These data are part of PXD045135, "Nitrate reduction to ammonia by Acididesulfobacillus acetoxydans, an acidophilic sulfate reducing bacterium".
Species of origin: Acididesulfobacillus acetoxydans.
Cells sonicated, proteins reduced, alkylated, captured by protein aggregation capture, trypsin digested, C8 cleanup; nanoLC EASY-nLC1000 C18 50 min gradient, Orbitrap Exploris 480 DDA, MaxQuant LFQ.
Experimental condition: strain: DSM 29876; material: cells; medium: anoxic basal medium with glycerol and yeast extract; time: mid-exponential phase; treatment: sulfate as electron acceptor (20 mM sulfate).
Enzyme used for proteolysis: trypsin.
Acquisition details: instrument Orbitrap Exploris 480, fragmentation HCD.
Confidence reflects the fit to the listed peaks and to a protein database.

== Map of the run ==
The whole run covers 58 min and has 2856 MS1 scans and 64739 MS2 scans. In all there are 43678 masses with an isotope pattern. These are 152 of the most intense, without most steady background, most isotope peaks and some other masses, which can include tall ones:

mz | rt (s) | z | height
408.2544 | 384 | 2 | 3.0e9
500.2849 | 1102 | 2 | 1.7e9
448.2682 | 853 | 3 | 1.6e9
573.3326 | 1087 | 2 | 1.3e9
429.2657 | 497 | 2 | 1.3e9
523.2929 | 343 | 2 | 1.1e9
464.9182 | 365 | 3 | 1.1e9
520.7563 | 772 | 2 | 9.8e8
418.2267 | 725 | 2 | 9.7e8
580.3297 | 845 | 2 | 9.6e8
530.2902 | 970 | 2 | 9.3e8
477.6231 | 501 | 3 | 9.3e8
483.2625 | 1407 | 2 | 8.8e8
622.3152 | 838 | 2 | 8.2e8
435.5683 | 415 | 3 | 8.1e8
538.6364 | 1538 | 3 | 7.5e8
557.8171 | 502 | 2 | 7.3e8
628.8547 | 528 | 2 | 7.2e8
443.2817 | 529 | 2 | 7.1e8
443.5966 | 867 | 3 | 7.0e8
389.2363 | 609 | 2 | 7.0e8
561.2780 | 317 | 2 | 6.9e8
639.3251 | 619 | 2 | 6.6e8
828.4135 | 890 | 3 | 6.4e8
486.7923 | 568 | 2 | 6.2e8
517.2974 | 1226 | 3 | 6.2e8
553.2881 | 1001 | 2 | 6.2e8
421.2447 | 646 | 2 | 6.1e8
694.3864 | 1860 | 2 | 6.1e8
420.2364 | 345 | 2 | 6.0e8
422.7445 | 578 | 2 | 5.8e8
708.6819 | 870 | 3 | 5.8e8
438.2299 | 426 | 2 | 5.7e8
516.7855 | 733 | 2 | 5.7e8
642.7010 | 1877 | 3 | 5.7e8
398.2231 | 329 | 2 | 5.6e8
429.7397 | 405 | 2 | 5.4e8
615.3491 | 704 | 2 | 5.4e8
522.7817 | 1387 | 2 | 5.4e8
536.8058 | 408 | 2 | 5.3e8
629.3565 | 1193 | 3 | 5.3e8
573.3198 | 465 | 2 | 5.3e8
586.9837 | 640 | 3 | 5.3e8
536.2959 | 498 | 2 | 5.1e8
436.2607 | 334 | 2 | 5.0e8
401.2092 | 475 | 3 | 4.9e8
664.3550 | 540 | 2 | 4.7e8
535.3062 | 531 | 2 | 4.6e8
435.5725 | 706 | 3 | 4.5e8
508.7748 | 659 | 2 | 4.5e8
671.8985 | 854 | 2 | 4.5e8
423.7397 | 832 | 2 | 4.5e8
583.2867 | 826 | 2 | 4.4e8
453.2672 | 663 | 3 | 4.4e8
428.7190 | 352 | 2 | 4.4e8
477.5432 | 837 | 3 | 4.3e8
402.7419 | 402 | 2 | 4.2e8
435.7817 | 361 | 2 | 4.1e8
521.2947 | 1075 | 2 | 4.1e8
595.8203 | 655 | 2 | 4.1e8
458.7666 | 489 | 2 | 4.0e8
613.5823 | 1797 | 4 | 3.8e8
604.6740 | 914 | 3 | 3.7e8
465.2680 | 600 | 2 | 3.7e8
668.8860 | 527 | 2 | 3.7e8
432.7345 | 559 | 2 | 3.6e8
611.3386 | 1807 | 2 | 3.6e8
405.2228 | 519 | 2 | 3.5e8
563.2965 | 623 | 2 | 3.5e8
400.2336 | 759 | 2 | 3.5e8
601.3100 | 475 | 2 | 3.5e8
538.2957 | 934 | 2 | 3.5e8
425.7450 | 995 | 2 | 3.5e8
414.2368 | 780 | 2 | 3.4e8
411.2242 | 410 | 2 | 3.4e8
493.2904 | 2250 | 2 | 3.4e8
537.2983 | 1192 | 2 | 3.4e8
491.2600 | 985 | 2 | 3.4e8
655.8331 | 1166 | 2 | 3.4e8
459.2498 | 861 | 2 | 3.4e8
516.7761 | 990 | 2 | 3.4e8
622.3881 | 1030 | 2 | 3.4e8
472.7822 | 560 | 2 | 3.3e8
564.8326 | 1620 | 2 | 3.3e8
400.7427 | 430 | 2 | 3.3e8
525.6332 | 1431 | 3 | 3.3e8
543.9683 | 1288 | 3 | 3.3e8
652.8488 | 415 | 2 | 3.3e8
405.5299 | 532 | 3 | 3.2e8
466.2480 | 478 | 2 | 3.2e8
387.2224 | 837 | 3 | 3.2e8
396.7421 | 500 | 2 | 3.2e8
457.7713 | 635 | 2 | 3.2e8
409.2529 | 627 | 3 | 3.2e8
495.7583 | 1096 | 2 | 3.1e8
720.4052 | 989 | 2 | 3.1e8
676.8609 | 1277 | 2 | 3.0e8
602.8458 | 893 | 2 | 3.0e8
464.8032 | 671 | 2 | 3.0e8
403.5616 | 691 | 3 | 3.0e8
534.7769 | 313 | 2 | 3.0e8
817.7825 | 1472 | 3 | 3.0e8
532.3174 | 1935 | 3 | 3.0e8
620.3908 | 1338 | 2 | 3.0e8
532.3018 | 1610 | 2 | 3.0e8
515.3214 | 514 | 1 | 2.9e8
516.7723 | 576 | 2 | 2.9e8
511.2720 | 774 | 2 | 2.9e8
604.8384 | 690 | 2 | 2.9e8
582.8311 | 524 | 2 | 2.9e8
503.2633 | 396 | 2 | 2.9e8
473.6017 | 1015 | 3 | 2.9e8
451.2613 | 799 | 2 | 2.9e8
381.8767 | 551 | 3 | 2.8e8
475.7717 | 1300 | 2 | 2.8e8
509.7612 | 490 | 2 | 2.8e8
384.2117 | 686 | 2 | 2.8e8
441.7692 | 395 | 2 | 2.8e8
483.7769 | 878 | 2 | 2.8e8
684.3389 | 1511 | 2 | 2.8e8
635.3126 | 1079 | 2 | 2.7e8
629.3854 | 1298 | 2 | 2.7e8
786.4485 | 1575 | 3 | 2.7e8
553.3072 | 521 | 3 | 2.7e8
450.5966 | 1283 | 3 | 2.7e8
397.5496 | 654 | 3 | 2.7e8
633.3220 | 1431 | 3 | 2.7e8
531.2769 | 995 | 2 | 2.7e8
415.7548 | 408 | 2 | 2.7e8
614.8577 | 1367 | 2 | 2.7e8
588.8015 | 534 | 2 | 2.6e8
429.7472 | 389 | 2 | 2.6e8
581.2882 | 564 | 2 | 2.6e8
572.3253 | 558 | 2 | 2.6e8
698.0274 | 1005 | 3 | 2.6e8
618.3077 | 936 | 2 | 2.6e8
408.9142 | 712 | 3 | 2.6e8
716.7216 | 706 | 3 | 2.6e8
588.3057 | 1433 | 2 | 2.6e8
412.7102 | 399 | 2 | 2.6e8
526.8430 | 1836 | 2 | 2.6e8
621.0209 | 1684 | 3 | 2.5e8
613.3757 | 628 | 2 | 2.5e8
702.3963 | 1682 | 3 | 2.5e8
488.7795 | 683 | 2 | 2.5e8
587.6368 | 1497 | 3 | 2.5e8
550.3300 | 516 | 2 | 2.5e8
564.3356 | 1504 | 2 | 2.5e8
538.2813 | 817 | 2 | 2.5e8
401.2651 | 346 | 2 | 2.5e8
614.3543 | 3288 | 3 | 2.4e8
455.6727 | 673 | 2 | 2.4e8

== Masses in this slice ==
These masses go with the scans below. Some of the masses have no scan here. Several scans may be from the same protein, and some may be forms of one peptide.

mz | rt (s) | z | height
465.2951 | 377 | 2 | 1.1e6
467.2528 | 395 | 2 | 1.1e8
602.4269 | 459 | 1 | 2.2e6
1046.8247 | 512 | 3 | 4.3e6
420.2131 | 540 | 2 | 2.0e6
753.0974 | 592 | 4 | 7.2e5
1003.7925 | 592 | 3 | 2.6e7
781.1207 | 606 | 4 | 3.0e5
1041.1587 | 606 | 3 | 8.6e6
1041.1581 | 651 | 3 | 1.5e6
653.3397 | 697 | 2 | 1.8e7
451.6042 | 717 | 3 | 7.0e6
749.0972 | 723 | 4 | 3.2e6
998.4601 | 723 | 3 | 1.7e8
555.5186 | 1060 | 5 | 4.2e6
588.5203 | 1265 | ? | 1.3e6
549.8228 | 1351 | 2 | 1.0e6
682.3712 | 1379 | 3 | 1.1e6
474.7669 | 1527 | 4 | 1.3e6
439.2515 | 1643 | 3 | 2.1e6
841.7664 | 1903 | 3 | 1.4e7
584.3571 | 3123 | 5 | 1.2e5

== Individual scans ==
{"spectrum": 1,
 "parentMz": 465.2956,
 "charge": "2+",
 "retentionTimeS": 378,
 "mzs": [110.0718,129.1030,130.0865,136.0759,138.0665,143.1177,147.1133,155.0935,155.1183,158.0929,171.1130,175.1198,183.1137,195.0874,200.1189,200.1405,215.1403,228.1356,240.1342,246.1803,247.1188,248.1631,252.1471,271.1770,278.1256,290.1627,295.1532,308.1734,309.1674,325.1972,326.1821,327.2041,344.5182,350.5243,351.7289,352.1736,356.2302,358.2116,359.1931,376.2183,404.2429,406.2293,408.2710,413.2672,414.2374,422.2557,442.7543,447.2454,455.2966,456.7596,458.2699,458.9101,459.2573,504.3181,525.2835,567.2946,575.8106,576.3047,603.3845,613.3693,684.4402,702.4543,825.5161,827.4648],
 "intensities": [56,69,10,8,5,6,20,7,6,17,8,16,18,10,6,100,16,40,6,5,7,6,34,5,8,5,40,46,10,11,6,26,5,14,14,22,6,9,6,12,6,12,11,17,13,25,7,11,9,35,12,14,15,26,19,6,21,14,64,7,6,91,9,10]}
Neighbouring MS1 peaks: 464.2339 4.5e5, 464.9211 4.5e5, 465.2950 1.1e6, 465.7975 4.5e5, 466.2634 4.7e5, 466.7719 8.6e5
Assignment: NLVVKQTK - very strong
Protein: Molybdate-binding periplasmic protein (DEACI_0084, A0A8S0WDQ9)
Fragment ions: 147.11 (y1); 248.16 (y2); 376.22 (y3); 504.32 (y4); 603.38 (y5); 702.45 (y6); 351.73 (y6^2); 408.27 (y7^2); 228.14 (b2); 327.20 (b3); 129.10 (y1-H2O); 130.09 (y1-NH3); 358.21 (y3-H2O); 359.19 (y3-NH3); 684.44 (y6-H2O); 200.14 (a2); 356.23 (VKQ internal); 455.30 (VVKQ internal)

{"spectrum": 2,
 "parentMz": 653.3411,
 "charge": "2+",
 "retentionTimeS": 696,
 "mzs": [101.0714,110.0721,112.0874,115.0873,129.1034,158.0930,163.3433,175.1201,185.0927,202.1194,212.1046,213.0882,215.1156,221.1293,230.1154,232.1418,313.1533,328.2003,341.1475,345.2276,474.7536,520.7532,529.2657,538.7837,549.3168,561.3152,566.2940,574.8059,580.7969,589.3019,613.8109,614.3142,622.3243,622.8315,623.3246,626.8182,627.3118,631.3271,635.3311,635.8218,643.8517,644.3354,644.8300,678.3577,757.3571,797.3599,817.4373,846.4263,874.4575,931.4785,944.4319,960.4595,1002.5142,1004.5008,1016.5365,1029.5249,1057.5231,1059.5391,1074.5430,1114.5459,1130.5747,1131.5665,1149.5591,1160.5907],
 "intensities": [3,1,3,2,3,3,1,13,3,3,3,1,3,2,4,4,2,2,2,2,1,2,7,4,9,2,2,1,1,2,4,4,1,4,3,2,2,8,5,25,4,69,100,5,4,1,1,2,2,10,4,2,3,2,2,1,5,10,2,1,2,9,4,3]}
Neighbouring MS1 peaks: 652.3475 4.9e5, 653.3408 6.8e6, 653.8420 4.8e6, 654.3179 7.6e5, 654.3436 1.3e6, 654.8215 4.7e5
Assignment: QTGAGGREGFLGR - very strong
Protein: Sporulation protein YabP (DEACI_0536, A0A8S0WE71)
Fragment ions: 175.12 (y1); 232.14 (y2); 345.23 (y3); 549.32 (y5); 678.36 (y6); 474.75 (y9^2); 538.78 (y11^2); 589.30 (y12^2); 230.12 (b2); 757.36 (b8); 1074.54 (b11); 1131.57 (b12); 566.29 (b12^2); 158.09 (y1-NH3); 215.12 (y2-NH3); 328.20 (y3-NH3); 817.44 (y7-NH3); 874.46 (y8-NH3); 931.48 (y9-NH3); 1002.51 (y10-NH3); 1059.54 (y11-NH3); 1160.59 (y12-NH3); 580.80 (y12-NH3^2); 212.10 (b2-H2O); 213.09 (b2-NH3); 341.15 (b4-NH3); 797.36 (b9-NH3); 944.43 (b10-NH3); 1057.52 (b11-NH3); 529.27 (b11-NH3^2); 1114.55 (b12-NH3); 101.07 (a1); 202.12 (a2); 644.34 (prec-H2O^2); 644.83 (prec-NH3^2); 112.09 (imm. R-NH3)

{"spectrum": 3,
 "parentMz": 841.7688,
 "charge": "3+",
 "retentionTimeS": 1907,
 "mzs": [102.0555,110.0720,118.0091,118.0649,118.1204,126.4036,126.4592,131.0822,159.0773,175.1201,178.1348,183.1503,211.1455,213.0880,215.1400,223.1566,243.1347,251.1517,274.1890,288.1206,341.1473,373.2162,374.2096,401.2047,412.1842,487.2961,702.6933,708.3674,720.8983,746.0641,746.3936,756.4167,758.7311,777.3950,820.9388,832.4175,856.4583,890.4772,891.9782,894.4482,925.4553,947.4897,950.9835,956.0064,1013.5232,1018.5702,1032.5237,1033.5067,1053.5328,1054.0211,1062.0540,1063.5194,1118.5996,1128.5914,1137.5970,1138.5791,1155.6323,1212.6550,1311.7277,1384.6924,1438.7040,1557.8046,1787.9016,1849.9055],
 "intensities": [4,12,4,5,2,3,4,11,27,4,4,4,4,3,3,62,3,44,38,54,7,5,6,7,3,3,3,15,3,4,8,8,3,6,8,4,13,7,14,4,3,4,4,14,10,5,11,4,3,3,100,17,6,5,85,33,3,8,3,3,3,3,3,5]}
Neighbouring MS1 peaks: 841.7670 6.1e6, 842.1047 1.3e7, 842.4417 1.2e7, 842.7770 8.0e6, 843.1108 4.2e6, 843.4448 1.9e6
Assignment: SAELPDQAAEAVQEEIRPISDVR - very strong
Protein: CO dehydrogenase flavoprotein C-terminal domain (DEACI_1595, A0A8S0WFD6)
Fragment ions: 175.12 (y1); 274.19 (y2); 720.90 (y12^2); 756.42 (y13^2); 820.94 (y14^2); 856.46 (y15^2); 891.98 (y16^2); 956.01 (y17^2); 1013.52 (y18^2); 1062.05 (y19^2); 1118.60 (y20^2); 746.06 (y20^3); 159.08 (b2); 288.12 (b3); 401.20 (b4); 947.49 (y17-NH3^2); 1053.53 (y19-NH3^2); 131.08 (a2); 183.15 (LP-CO internal); 211.15 (LP internal); 213.09 (PD internal); 215.14 (EL-CO internal); 243.13 (EL internal); 341.15 (PDQ internal); 412.18 (PDQA internal); 102.06 (imm. E); 746.39 (y20^3 13C)
Further peaks fit a co-eluting peptide: HIPIYLTEDMVGHKLGEFAPTR/3 at m/z 842.11, with 251.15 (b2); 777.40 (y7); 890.48 (y8); 1018.57 (y9); 1155.63 (y10); 1212.66 (y11); 1311.73 (y12)

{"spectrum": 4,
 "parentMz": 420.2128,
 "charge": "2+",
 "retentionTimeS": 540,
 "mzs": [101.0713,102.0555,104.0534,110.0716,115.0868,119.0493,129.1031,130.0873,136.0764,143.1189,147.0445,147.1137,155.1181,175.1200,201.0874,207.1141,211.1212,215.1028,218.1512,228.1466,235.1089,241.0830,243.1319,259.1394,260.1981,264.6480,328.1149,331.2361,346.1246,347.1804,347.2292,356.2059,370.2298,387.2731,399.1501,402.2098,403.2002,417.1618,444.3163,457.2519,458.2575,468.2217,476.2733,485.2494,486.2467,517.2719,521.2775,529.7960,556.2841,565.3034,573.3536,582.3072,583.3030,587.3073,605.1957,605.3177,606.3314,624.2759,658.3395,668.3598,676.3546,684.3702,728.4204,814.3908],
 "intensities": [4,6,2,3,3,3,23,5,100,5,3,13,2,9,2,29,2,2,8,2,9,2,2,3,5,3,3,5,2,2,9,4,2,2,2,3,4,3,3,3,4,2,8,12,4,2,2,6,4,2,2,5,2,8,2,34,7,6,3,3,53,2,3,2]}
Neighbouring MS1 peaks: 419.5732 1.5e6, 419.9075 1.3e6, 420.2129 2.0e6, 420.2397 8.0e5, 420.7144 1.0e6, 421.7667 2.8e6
Assignment: YAEESLK - very strong
Protein: Molybdate-binding periplasmic protein (DEACI_0084, A0A8S0WDQ9)
Fragment ions: 147.11 (y1); 260.20 (y2); 347.23 (y3); 476.27 (y4); 605.32 (y5); 676.35 (y6); 235.11 (b2); 129.10 (y1-H2O); 130.09 (y1-NH3); 587.31 (y5-H2O); 658.34 (y6-H2O); 207.11 (a2); 201.09 (AE internal); 328.11 (EES-H2O internal); 346.12 (EES internal); 417.16 (AEES internal); 102.06 (imm. E); 136.08 (imm. Y)
Further peaks fit a co-eluting peptide: ARQEAQEIIAK/3 at m/z 419.57, with 218.15 (y2); 228.15 (b2); 331.24 (y3); 356.21 (b3); 485.25 (b4); 556.28 (b5)

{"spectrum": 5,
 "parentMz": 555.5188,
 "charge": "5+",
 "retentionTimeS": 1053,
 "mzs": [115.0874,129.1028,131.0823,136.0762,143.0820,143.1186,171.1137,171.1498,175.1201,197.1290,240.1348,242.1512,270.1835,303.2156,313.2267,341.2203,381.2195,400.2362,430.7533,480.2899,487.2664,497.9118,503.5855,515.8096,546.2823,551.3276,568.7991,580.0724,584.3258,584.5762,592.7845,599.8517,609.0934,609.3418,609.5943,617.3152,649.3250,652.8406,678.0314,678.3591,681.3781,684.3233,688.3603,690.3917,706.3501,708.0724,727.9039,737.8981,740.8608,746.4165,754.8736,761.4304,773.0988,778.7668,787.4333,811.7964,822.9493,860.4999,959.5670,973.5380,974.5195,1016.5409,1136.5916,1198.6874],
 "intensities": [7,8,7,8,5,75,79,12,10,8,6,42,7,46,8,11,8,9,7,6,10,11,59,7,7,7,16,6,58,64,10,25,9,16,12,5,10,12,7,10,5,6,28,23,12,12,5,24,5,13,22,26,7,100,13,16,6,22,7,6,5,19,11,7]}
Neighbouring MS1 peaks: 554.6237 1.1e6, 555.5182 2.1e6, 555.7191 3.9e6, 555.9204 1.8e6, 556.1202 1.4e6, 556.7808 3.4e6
Assignment: VAAVVPDSAHRPIVYPAAVVAGSKDKR - very strong
Protein: Molybdate-binding periplasmic protein (DEACI_0084, A0A8S0WDQ9)
Fragment ions: 175.12 (y1); 303.22 (y2); 690.39 (y6); 761.43 (y7); 381.22 (y7^2); 860.50 (y8); 430.75 (y8^2); 959.57 (y9); 480.29 (y9^2); 515.81 (y10^2); 551.33 (y11^2); 1198.69 (y12); 599.85 (y12^2); 400.24 (y12^3); 681.38 (y13^2); 708.07 (y20^3); 746.42 (y21^3); 778.77 (y22^3); 811.80 (y23^3); 171.11 (b2); 242.15 (b3); 341.22 (b4); 143.12 (a2); 313.23 (a4); 115.09 (AA-CO internal); 143.08 (AA internal); 197.13 (VP internal); 240.13 (PAA internal); 270.18 (AVV internal); 136.08 (imm. Y)

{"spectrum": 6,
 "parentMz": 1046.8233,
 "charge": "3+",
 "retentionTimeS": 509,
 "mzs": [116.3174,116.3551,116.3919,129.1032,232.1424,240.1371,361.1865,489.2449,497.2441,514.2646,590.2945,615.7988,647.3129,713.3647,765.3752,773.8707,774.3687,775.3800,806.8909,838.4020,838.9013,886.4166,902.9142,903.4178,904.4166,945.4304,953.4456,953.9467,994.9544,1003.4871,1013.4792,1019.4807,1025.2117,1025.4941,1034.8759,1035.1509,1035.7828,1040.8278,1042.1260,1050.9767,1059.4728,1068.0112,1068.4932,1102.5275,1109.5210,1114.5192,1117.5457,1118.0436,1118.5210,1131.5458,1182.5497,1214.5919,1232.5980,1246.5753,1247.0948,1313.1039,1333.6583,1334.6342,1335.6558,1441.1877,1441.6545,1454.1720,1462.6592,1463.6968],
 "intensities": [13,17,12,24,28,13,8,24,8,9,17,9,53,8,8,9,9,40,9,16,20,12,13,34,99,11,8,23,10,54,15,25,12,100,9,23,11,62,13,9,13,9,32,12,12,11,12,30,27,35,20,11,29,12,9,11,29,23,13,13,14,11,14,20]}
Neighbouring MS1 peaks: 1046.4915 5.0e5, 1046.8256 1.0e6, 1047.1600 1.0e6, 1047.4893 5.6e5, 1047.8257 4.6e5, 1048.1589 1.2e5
Assignment: KEAGQAQM(+15.99)NKGAGTSAEETTQVEQGTGAEGR with an M+1 precursor - weak; or KEAGQAQM(+15.99)N(+0.98)KGAGTSAEETTQVEQGTGAEGR - very weak
Protein: Uncharacterized protein (DEACI_1926, A0A8S0WFQ9), if the peptide is right
Fragment ions for the first candidate: 232.14 (y2); 361.19 (y3); 489.24 (y5); 590.29 (y6); 647.31 (y7); 775.38 (y8); 904.42 (y9); 1003.49 (y10); 1131.55 (y11); 1232.60 (y12); 1333.66 (y13); 514.26 (b5); 713.36 (b7); 1102.53 (b10); 615.80 (b12^2); 773.87 (b16^2); 838.40 (b17^2); 902.91 (b18^2); 953.45 (b19^2); 1068.01 (b21^2); 1117.55 (b22^2); 886.42 (y9-H2O); 1114.52 (y11-NH3); 1214.59 (y12-H2O); 945.43 (y19-H2O^2); 240.14 (b2-H2O); 497.24 (b5-NH3); 994.95 (b20-H2O^2); 1059.47 (b21-NH3^2); 1040.83 (prec-NH3^3); 774.37 (b16^2 13C); 838.90 (b17^2 13C); 903.42 (b18^2 13C); 953.95 (b19^2 13C); 1118.04 (b22^2 13C)

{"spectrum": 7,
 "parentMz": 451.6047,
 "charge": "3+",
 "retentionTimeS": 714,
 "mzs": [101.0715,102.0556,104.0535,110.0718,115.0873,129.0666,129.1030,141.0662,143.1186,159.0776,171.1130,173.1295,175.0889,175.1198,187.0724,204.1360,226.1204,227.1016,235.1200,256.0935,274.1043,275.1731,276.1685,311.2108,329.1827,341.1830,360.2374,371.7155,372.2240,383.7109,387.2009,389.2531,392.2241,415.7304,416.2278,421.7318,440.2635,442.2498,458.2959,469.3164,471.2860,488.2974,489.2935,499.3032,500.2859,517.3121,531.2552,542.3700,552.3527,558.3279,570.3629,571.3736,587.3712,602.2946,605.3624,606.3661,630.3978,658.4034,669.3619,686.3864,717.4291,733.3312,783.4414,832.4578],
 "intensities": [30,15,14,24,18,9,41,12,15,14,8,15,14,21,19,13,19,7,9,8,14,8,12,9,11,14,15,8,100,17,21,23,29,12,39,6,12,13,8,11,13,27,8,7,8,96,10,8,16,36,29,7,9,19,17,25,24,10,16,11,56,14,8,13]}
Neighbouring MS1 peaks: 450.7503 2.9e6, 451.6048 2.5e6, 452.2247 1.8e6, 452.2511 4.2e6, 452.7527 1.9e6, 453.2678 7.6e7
Assignment: KIGIGTPQSVPAGK - very strong
Protein: Molybdate-binding periplasmic protein (DEACI_0084, A0A8S0WDQ9)
Fragment ions: 204.14 (y2); 275.17 (y3); 372.22 (y4); 558.33 (y6); 686.39 (y7); 783.44 (y8); 392.22 (y8^2); 469.32 (b5); 570.36 (b6); 129.10 (y1-H2O); 669.36 (y7-NH3); 383.71 (y8-NH3^2); 552.35 (b6-H2O); 542.37 (a6); 226.12 (PAG internal); 329.18 (GIGT internal); 101.07 (imm. Q)
Further peaks fit a co-eluting peptide: ADSIQITR/2 at m/z 452.25, with 175.12 (y1); 187.07 (b2); 274.10 (b3); 276.17 (y2); 389.25 (y3); 517.31 (y4); 630.40 (y5); 717.43 (y6); 832.46 (y7)

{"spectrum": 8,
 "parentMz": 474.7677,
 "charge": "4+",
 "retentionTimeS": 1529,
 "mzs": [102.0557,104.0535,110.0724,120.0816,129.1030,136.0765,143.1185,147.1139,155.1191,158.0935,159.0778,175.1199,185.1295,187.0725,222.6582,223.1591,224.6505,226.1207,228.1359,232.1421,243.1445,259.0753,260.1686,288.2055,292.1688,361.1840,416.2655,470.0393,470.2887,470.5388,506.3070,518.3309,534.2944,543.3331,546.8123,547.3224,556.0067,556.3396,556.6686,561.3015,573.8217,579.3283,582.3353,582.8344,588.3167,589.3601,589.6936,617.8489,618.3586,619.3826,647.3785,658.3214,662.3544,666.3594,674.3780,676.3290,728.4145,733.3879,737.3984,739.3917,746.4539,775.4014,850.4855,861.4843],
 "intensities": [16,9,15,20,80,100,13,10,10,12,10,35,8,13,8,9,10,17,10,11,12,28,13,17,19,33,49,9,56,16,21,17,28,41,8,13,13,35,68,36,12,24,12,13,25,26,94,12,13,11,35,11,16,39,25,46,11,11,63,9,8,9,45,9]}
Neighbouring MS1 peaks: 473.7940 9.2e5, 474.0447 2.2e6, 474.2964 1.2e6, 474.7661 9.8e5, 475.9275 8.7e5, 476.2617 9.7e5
Assignment: YKALADAANKLASYQLR - very strong
Protein: CO dehydrogenase flavoprotein C-terminal domain (DEACI_1595, A0A8S0WFD6)
Fragment ions: 175.12 (y1); 288.21 (y2); 416.27 (y3); 579.33 (y4); 666.36 (y5); 737.40 (y6); 850.49 (y7); 546.81 (y9^2); 582.34 (y10^2); 617.85 (y11^2); 292.17 (b2); 547.32 (b5); 662.35 (b6); 733.39 (b7); 861.48 (b16^2); 158.09 (y1-NH3); 573.82 (y10-NH3^2); 136.08 (imm. Y); 582.83 (y10^2 13C)

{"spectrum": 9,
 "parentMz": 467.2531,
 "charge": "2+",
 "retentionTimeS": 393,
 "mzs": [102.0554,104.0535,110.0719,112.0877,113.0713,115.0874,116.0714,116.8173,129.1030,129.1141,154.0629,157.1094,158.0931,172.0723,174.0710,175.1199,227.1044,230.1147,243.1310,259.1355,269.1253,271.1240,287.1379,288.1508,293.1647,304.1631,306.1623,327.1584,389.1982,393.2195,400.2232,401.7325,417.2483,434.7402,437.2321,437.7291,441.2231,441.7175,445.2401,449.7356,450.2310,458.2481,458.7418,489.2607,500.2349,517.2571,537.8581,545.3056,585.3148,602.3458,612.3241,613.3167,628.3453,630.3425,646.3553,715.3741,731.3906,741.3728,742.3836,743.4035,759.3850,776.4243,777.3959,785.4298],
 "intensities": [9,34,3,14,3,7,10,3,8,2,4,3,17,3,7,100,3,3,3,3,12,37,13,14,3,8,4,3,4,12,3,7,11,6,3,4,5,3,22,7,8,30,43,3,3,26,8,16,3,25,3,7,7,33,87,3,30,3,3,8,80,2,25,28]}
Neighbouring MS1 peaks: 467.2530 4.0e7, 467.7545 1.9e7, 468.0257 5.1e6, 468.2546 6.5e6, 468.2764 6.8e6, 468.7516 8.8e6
Assignment: MRTQIER - very strong
Protein: Uncharacterized protein (DEACI_2432, A0A8S0WP80)
Fragment ions: 175.12 (y1); 304.16 (y2); 417.25 (y3); 545.31 (y4); 646.36 (y5); 401.73 (y6^2); 288.15 (b2); 389.20 (b3); 517.26 (b4); 259.14 (b4^2); 630.34 (b5); 759.39 (b6); 157.11 (y1-H2O); 158.09 (y1-NH3); 287.14 (y2-NH3); 400.22 (y3-NH3); 628.35 (y5-H2O); 785.43 (y6-NH3); 393.22 (y6-NH3^2); 271.12 (b2-NH3); 500.23 (b4-NH3); 613.32 (b5-NH3); 741.37 (b6-H2O); 489.26 (a4); 602.35 (a5); 731.39 (a6); 458.25 (prec-H2O^2); 458.74 (prec-NH3^2); 230.11 (TQ internal); 102.06 (imm. E); 104.05 (imm. M); 112.09 (imm. R-NH3); 129.11 (imm. R)

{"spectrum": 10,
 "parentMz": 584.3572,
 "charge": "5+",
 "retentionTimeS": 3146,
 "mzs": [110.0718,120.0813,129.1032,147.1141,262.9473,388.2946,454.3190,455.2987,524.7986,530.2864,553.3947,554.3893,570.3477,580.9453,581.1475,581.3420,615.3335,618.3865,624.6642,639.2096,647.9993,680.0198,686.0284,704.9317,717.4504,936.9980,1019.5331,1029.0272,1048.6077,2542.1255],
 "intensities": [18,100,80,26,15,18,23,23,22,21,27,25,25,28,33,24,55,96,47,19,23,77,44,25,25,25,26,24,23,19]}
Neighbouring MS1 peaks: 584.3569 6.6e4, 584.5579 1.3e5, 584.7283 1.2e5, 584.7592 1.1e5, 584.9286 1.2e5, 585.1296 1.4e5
Assignment: none found

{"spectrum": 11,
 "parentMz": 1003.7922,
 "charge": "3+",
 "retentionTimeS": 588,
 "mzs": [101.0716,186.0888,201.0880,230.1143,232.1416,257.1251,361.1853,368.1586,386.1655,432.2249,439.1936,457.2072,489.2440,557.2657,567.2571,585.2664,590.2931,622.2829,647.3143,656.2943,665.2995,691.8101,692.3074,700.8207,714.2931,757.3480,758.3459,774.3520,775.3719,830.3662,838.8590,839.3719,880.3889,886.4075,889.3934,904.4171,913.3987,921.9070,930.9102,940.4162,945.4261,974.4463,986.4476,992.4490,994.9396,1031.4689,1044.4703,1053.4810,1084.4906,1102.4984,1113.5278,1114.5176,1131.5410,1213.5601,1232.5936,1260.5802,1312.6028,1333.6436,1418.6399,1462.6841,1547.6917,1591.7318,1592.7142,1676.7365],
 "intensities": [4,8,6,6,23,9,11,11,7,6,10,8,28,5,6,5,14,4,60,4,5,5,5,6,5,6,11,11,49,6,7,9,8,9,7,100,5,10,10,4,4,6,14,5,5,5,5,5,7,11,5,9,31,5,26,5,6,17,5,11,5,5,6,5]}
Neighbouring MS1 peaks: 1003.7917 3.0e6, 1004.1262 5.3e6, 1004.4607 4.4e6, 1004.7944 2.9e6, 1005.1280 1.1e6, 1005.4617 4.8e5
Assignment: EAGQAQM(+15.99)NKGAGTSAEETTQVEQGTGAEGR - very strong
Protein: Uncharacterized protein (DEACI_1926, A0A8S0WFQ9)
Fragment ions: 232.14 (y2); 361.19 (y3); 432.22 (y4); 489.24 (y5); 590.29 (y6); 647.31 (y7); 775.37 (y8); 904.42 (y9); 1131.54 (y11); 1232.59 (y12); 1333.64 (y13); 1462.68 (y14); 1591.73 (y15); 1312.60 (y26^2); 201.09 (b2); 386.17 (b4); 457.21 (b5); 585.27 (b6); 974.45 (b9); 1031.47 (b10); 1102.50 (b11); 1260.58 (b13); 1418.64 (b15); 1547.69 (b16); 774.35 (b16^2); 1676.74 (b17); 889.39 (b18^2); 1053.48 (b21^2); 758.35 (y8-NH3); 886.41 (y9-H2O); 1113.53 (y11-H2O); 1114.52 (y11-NH3); 557.27 (y11-H2O^2); 945.43 (y19-H2O^2); 368.16 (b4-H2O); 439.19 (b5-H2O); 567.26 (b6-H2O); 714.29 (b7-H2O); 1084.49 (b11-H2O); 665.30 (b14-H2O^2); 700.82 (b15-H2O^2); 880.39 (b18-H2O^2); 930.91 (b19-H2O^2); 994.94 (b20-H2O^2); 1044.47 (b21-H2O^2); 230.11 (a3); 186.09 (GQ internal); 257.13 (AGQ internal); 101.07 (imm. Q)

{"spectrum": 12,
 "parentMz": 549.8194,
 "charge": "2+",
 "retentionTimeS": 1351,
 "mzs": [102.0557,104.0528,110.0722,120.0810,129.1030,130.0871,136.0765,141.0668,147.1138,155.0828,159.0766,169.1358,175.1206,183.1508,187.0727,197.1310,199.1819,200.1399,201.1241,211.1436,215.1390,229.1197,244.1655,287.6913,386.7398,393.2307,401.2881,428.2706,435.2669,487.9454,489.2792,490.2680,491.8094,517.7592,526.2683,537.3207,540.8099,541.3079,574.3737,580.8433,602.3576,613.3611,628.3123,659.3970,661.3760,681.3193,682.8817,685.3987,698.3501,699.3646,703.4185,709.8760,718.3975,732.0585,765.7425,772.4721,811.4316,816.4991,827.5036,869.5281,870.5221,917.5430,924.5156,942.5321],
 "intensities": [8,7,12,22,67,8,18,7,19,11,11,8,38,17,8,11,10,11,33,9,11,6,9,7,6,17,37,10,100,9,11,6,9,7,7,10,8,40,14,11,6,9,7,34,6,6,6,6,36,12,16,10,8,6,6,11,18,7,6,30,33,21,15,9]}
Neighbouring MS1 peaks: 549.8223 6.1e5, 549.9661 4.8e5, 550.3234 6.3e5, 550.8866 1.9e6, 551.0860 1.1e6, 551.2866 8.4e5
Assignment: RDTLPDILR - very strong
Protein: B12-binding domain protein (DEACI_1029, A0A8S0XAT8)
Fragment ions: 175.12 (y1); 401.29 (y3); 613.36 (y5); 827.50 (y7); 942.53 (y8); 698.35 (b6); 811.43 (b7); 924.52 (b8); 681.32 (b6-NH3); 540.81 (prec-H2O^2); 541.31 (prec-NH3^2)

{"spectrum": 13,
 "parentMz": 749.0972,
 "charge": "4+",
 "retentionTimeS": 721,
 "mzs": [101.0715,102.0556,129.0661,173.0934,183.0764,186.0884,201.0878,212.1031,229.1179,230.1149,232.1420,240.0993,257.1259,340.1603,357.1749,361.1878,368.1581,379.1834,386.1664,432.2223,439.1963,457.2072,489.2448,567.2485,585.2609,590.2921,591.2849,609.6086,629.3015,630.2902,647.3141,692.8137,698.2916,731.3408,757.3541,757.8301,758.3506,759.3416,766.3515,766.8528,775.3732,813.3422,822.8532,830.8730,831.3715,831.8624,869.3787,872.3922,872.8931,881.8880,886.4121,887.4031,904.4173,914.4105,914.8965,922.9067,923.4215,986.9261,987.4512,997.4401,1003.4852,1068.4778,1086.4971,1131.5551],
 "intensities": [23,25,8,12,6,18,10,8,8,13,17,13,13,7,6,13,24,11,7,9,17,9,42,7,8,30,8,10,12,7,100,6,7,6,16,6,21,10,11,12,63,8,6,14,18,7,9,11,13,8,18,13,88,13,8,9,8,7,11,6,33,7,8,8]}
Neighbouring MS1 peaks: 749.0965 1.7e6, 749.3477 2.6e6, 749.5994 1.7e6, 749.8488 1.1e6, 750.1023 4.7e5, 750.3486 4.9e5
Relative to scan 11, the neutral mass is about 16.00 Da lighter. Shared peaks include scan 11's y3, y4, y5, y6, y7, y8, y9 and y11. Moved by the same mass, divided by the ion's charge: scan 11's b11 to 1086.50, b16^2 to 766.35.
Assignment: EAGQAQMNKGAGTSAEETTQVEQGTGAEGR - very strong
Protein: Uncharacterized protein (DEACI_1926, A0A8S0WFQ9)
Fragment ions: 232.14 (y2); 361.19 (y3); 432.22 (y4); 489.24 (y5); 590.29 (y6); 647.31 (y7); 775.37 (y8); 904.42 (y9); 1003.49 (y10); 1131.56 (y11); 201.09 (b2); 386.17 (b4); 457.21 (b5); 585.26 (b6); 1086.50 (b11); 766.35 (b16^2); 830.87 (b17^2); 629.30 (y7-H2O); 630.29 (y7-NH3); 758.35 (y8-NH3); 379.18 (y8-H2O^2); 886.41 (y9-H2O); 183.08 (b2-H2O); 240.10 (b3-H2O); 368.16 (b4-H2O); 439.20 (b5-H2O); 567.25 (b6-H2O); 698.29 (b7-H2O); 692.81 (b15-H2O^2); 757.83 (b16-NH3^2); 872.39 (b18-H2O^2); 922.91 (b19-H2O^2); 102.06 (a1); 173.09 (a2); 230.11 (a3); 129.07 (AG internal); 186.09 (GQ internal); 229.12 (VE internal); 257.13 (AGQ internal); 101.07 (imm. Q); 766.85 (b16^2 13C); 831.37 (b17^2 13C); 872.89 (b18-H2O^2 13C)

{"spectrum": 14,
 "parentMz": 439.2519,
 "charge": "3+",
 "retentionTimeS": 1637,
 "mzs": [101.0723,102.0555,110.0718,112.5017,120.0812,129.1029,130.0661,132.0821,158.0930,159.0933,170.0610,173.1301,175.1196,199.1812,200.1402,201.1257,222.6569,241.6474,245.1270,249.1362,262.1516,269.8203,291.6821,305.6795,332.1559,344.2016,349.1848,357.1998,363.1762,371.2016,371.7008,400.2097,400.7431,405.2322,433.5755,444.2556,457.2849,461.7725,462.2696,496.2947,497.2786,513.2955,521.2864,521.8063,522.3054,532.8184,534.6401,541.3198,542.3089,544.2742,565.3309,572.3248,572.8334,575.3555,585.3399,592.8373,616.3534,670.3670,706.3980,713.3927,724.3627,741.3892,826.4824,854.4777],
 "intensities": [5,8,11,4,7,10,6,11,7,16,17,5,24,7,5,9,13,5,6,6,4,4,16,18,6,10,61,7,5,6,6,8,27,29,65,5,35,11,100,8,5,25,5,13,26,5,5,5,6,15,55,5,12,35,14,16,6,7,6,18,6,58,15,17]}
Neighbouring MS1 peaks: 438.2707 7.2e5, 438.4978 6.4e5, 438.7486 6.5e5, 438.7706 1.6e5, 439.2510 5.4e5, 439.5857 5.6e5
Assignment: WGRLPMIISSR - very strong
Protein: B12-binding domain protein (DEACI_1029, A0A8S0XAT8)
Fragment ions: 175.12 (y1); 262.15 (y2); 349.18 (y3); 462.27 (y4); 575.36 (y5); 706.40 (y6); 565.33 (y10^2); 400.21 (b3); 513.30 (b4); 305.68 (b5^2); 741.39 (b6); 371.20 (b6^2); 854.48 (b7); 158.09 (y1-NH3); 245.13 (y2-NH3); 332.16 (y3-NH3); 444.26 (y4-H2O); 724.36 (b6-NH3); 713.39 (a6); 826.48 (a7); 433.58 (prec-NH3^3); 173.13 (IS-CO internal); 201.13 (IS internal); 159.09 (imm. W)

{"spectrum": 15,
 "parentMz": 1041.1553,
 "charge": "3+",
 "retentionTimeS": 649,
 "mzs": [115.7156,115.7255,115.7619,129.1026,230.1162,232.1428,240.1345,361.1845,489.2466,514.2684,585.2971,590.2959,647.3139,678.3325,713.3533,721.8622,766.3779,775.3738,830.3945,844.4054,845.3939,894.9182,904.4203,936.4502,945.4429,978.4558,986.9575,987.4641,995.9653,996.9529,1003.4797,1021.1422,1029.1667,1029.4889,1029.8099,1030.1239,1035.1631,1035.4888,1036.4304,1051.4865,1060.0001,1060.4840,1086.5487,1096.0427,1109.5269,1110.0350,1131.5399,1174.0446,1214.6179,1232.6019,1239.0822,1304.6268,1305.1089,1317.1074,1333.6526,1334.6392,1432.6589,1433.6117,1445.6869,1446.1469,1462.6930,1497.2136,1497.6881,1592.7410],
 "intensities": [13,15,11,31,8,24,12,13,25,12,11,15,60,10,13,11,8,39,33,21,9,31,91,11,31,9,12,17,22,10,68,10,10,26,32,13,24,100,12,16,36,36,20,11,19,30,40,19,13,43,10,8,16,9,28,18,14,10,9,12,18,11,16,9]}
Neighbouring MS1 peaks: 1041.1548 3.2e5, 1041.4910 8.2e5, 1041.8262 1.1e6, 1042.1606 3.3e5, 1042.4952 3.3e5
Compared with scan 13, this peptide measures about 128.08 Da heavier. Shared peaks include scan 13's y3, y5, y6, y7, y8, y9, y10 and y11. Moved by the same mass, divided by the ion's charge: that scan's b5 to 585.30 (b6 here), b6 to 713.35 (b7 here), b16^2 to 830.39 (b17^2 here), b17^2 to 894.92 (b18^2 here).
Assignment: KEAGQAQMNKGAGTSAEETTQVEQGTGAEGR - very strong
Protein: Uncharacterized protein (DEACI_1926, A0A8S0WFQ9)
Fragment ions: 232.14 (y2); 361.18 (y3); 489.25 (y5); 590.30 (y6); 647.31 (y7); 775.37 (y8); 904.42 (y9); 1003.48 (y10); 1131.54 (y11); 1232.60 (y12); 1333.65 (y13); 1462.69 (y14); 1304.63 (y26^2); 1432.66 (y29^2); 1497.21 (y30^2); 514.27 (b5); 585.30 (b6); 713.35 (b7); 844.41 (b8); 1086.55 (b10); 1214.62 (b12); 830.39 (b17^2); 894.92 (b18^2); 945.44 (b19^2); 995.97 (b20^2); 1060.00 (b21^2); 1109.53 (b22^2); 1174.04 (b23^2); 1317.11 (b26^2); 1445.69 (b29^2); 240.13 (b2-H2O); 678.33 (b14-NH3^2); 936.45 (b19-H2O^2); 986.96 (b20-H2O^2); 987.46 (b20-NH3^2); 1051.49 (b21-NH3^2); 1035.16 (prec-H2O^3); 1035.49 (prec-NH3^3); 230.12 (TQ internal); 1110.04 (b22^2 13C)

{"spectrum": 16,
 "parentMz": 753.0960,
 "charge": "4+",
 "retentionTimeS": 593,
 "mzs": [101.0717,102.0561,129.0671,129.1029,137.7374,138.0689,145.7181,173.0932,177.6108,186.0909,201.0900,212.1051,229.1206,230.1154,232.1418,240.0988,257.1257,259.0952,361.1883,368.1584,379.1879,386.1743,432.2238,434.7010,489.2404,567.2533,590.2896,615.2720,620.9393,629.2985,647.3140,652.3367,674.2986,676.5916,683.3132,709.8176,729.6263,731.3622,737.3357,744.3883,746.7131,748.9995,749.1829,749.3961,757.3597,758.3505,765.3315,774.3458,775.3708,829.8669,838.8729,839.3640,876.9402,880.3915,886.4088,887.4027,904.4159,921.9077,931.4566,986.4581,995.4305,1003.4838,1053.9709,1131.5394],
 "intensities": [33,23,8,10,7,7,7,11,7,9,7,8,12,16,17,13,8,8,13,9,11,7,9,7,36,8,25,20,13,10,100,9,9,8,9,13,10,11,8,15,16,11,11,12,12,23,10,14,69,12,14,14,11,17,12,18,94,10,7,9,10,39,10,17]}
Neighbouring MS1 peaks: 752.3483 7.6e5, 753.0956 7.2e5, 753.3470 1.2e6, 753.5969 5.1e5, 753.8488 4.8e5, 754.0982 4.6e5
The same neutral mass as scan 11, in a different charge state and at about the same time. Recurring here: that scan's y3, y4, y5, y6, y7, y8, y9 and y11.
Assignment: EAGQAQM(+15.99)NKGAGTSAEETTQVEQGTGAEGR - very strong
Protein: Uncharacterized protein (DEACI_1926, A0A8S0WFQ9)
Fragment ions: 232.14 (y2); 361.19 (y3); 432.22 (y4); 489.24 (y5); 590.29 (y6); 647.31 (y7); 775.37 (y8); 904.42 (y9); 1003.48 (y10); 1131.54 (y11); 201.09 (b2); 386.17 (b4); 674.30 (b14^2); 709.82 (b15^2); 774.35 (b16^2); 838.87 (b17^2); 629.30 (y7-H2O); 757.36 (y8-H2O); 758.35 (y8-NH3); 379.19 (y8-H2O^2); 886.41 (y9-H2O); 887.40 (y9-NH3); 986.46 (y10-NH3); 240.10 (b3-H2O); 368.16 (b4-H2O); 567.25 (b6-H2O); 765.33 (b16-H2O^2); 829.87 (b17-H2O^2); 880.39 (b18-H2O^2); 995.43 (b20-NH3^2); 102.06 (a1); 173.09 (a2); 230.12 (a3); 129.07 (AG internal); 229.12 (VE internal); 257.13 (AGQ internal); 259.10 (EE internal); 101.07 (imm. Q)

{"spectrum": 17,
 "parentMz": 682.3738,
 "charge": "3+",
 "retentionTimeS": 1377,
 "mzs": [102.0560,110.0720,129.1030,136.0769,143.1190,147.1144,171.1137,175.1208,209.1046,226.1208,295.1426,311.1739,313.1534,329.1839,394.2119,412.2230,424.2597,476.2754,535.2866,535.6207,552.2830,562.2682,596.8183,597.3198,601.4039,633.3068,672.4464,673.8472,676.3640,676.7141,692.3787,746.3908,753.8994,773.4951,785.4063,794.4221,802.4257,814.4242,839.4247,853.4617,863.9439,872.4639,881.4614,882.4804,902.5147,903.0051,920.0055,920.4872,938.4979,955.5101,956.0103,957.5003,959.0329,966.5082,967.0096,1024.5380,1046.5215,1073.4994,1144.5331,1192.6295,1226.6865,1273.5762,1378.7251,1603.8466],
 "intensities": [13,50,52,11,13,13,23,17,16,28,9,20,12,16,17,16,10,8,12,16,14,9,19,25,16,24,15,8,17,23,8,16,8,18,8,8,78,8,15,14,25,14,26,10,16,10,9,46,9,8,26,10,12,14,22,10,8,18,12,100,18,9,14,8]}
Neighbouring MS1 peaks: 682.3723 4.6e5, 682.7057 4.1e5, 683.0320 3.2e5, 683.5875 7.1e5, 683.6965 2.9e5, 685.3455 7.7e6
Relative to scan 4, the neutral mass is about 1205.69 Da heavier. Shared peaks include scan 4's y1, y4 and y6.
Assignment: IGIGTPQSVPAGKYAEESLK - very strong
Protein: Molybdate-binding periplasmic protein (DEACI_0084, A0A8S0WDQ9)
Fragment ions: 147.11 (y1); 476.28 (y4); 676.36 (y6); 839.42 (y7); 1024.54 (y9); 1192.63 (y11); 596.82 (y11^2); 1378.73 (y13); 753.90 (y14^2); 1603.85 (y15); 802.43 (y15^2); 881.46 (y17^2); 966.51 (y19^2); 171.11 (b2); 129.10 (y1-H2O); 872.46 (y17-H2O^2); 957.50 (y19-H2O^2); 424.26 (b5-H2O); 143.12 (a2); 226.12 (PAG internal); 295.14 (PQS-H2O internal); 313.15 (PQS internal); 329.18 (GIGT internal); 412.22 (PQSV internal); 102.06 (imm. E); 136.08 (imm. Y); 597.32 (y11^2 13C); 967.01 (y19^2 13C)

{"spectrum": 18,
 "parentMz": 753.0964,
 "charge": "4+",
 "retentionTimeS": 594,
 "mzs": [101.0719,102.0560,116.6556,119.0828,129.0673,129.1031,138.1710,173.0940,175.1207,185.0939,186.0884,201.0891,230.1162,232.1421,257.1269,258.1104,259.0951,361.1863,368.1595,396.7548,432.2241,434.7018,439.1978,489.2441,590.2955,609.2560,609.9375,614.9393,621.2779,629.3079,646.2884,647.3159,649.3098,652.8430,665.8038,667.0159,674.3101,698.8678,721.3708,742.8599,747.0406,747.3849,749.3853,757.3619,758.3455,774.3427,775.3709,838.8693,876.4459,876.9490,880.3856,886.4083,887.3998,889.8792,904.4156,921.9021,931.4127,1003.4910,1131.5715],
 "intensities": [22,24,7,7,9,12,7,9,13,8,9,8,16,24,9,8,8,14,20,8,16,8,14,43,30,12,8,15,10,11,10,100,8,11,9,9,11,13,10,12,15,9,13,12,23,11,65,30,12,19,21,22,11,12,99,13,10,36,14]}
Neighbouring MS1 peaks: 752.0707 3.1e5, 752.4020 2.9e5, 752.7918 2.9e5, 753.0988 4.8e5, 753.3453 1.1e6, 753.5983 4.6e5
The same precursor as scan 16 and at about the same time. Recurring here: scan 16's y3, y4, y5, y6, y7, y8, y9 and y10.
Assignment: EAGQAQM(+15.99)NKGAGTSAEETTQVEQGTGAEGR - very strong
Protein: Uncharacterized protein (DEACI_1926, A0A8S0WFQ9)
Fragment ions: 175.12 (y1); 232.14 (y2); 361.19 (y3); 432.22 (y4); 489.24 (y5); 590.30 (y6); 647.32 (y7); 775.37 (y8); 904.42 (y9); 1003.49 (y10); 201.09 (b2); 258.11 (b3); 674.31 (b14^2); 774.34 (b16^2); 838.87 (b17^2); 629.31 (y7-H2O); 757.36 (y8-H2O); 758.35 (y8-NH3); 886.41 (y9-H2O); 887.40 (y9-NH3); 368.16 (b4-H2O); 439.20 (b5-H2O); 665.80 (b14-NH3^2); 880.39 (b18-H2O^2); 931.41 (b19-NH3^2); 102.06 (a1); 173.09 (a2); 230.12 (a3); 129.07 (AG internal); 186.09 (GQ internal); 257.13 (AGQ internal); 259.10 (EE internal); 101.07 (imm. Q)

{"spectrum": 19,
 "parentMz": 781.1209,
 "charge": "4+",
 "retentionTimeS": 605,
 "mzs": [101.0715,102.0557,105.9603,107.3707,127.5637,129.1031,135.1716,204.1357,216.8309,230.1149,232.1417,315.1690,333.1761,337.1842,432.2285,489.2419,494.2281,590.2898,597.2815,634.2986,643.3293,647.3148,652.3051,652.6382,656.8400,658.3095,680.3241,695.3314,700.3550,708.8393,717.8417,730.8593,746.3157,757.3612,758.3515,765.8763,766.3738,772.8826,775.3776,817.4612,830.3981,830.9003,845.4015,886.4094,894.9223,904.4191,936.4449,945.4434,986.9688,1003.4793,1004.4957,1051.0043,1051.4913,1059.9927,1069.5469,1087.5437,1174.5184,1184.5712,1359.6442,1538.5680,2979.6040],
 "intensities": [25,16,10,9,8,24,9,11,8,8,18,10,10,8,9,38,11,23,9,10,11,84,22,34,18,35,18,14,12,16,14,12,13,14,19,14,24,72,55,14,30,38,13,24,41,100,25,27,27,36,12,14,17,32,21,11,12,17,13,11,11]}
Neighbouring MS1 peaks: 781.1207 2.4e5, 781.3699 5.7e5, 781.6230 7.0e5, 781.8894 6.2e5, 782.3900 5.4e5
Same neutral mass as scan 15, in a different charge state. Recurring here: scan 15's b21^2, y2, y5, y6, y7, y8, y9 and y10.
Assignment: KEAGQAQMNKGAGTSAEETTQVEQGTGAEGR - strong
Protein: Uncharacterized protein (DEACI_1926, A0A8S0WFQ9)
Fragment ions: 232.14 (y2); 432.23 (y4); 489.24 (y5); 590.29 (y6); 647.31 (y7); 775.38 (y8); 904.42 (y9); 1003.48 (y10); 765.88 (b16^2); 830.40 (b17^2); 894.92 (b18^2); 945.44 (b19^2); 1059.99 (b21^2); 757.36 (y8-H2O); 758.35 (y8-NH3); 886.41 (y9-H2O); 658.31 (y13-H2O^2); 1359.64 (y27-H2O^2); 936.44 (b19-H2O^2); 986.97 (b20-H2O^2); 1051.00 (b21-H2O^2); 1051.49 (b21-NH3^2); 230.11 (TQ internal); 101.07 (imm. Q); 102.06 (imm. E); 766.37 (b16^2 13C); 830.90 (b17^2 13C)
Further peaks fit a co-eluting peptide: YSKDHDWAKVEGK/2 at m/z 781.89, with 204.14 (y2); 494.23 (b4); 746.32 (b6); 817.46 (y7); 1069.55 (y9); 1184.57 (y10)

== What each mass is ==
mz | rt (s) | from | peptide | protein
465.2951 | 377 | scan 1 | NLVVKQTK | Molybdate-binding periplasmic protein (A0A8S0WDQ9)
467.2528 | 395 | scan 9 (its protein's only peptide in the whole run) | MRTQIER | Uncharacterized protein (A0A8S0WP80) (rests on one peptide)
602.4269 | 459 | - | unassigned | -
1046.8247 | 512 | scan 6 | KEAGQAQM(+15.99)NKGAGTSAEETTQVEQGTGAEGR with an M+1 precursor (uncertain) | Uncharacterized protein (A0A8S0WFQ9), if the peptide is right
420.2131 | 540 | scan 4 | YAEESLK | Molybdate-binding periplasmic protein (A0A8S0WDQ9)
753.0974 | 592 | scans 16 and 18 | EAGQAQM(+15.99)NKGAGTSAEETTQVEQGTGAEGR | Uncharacterized protein (A0A8S0WFQ9)
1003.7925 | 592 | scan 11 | EAGQAQM(+15.99)NKGAGTSAEETTQVEQGTGAEGR | Uncharacterized protein (A0A8S0WFQ9)
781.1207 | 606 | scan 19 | KEAGQAQMNKGAGTSAEETTQVEQGTGAEGR | Uncharacterized protein (A0A8S0WFQ9)
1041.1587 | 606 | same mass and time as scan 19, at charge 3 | KEAGQAQMNKGAGTSAEETTQVEQGTGAEGR | Uncharacterized protein (A0A8S0WFQ9)
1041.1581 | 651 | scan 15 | KEAGQAQMNKGAGTSAEETTQVEQGTGAEGR | Uncharacterized protein (A0A8S0WFQ9)
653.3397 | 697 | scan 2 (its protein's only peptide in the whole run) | QTGAGGREGFLGR | Sporulation protein YabP (A0A8S0WE71) (rests on one peptide)
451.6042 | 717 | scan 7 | KIGIGTPQSVPAGK | Molybdate-binding periplasmic protein (A0A8S0WDQ9)
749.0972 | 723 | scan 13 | EAGQAQMNKGAGTSAEETTQVEQGTGAEGR | Uncharacterized protein (A0A8S0WFQ9)
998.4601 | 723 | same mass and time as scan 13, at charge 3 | EAGQAQMNKGAGTSAEETTQVEQGTGAEGR | Uncharacterized protein (A0A8S0WFQ9)
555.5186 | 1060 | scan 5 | VAAVVPDSAHRPIVYPAAVVAGSKDKR | Molybdate-binding periplasmic protein (A0A8S0WDQ9)
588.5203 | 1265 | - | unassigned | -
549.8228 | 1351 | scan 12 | RDTLPDILR | B12-binding domain protein (A0A8S0XAT8)
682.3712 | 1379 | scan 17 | IGIGTPQSVPAGKYAEESLK | Molybdate-binding periplasmic protein (A0A8S0WDQ9)
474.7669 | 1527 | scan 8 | YKALADAANKLASYQLR | CO dehydrogenase flavoprotein C-terminal domain (A0A8S0WFD6)
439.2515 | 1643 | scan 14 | WGRLPMIISSR | B12-binding domain protein (A0A8S0XAT8)
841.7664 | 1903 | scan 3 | SAELPDQAAEAVQEEIRPISDVR | CO dehydrogenase flavoprotein C-terminal domain (A0A8S0WFD6)
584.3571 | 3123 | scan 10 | unassigned | -

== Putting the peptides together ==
- Scans 1, 4, 5, 7 and 17: 5 peptides of Molybdate-binding periplasmic protein (DEACI_0084, A0A8S0WDQ9). These scans cover residues 118-125, 157-177 and 227-253 of its 280 residues.
- Scans 3 and 8: 2 peptides of CO dehydrogenase flavoprotein C-terminal domain (DEACI_1595, A0A8S0WFD6). These scans cover residues 91-107 and 236-258 of its 285 residues.
- Scans 11, 13, 15, 16, 18 and 19: 2 peptides of Uncharacterized protein (DEACI_1926, A0A8S0WFQ9). These scans cover residues 126-156 of its 223 residues. Scan 6 may belong here too.
- Scans 12 and 14: 2 peptides of B12-binding domain protein (DEACI_1029, A0A8S0XAT8). These scans cover residues 185-204 of its 461 residues.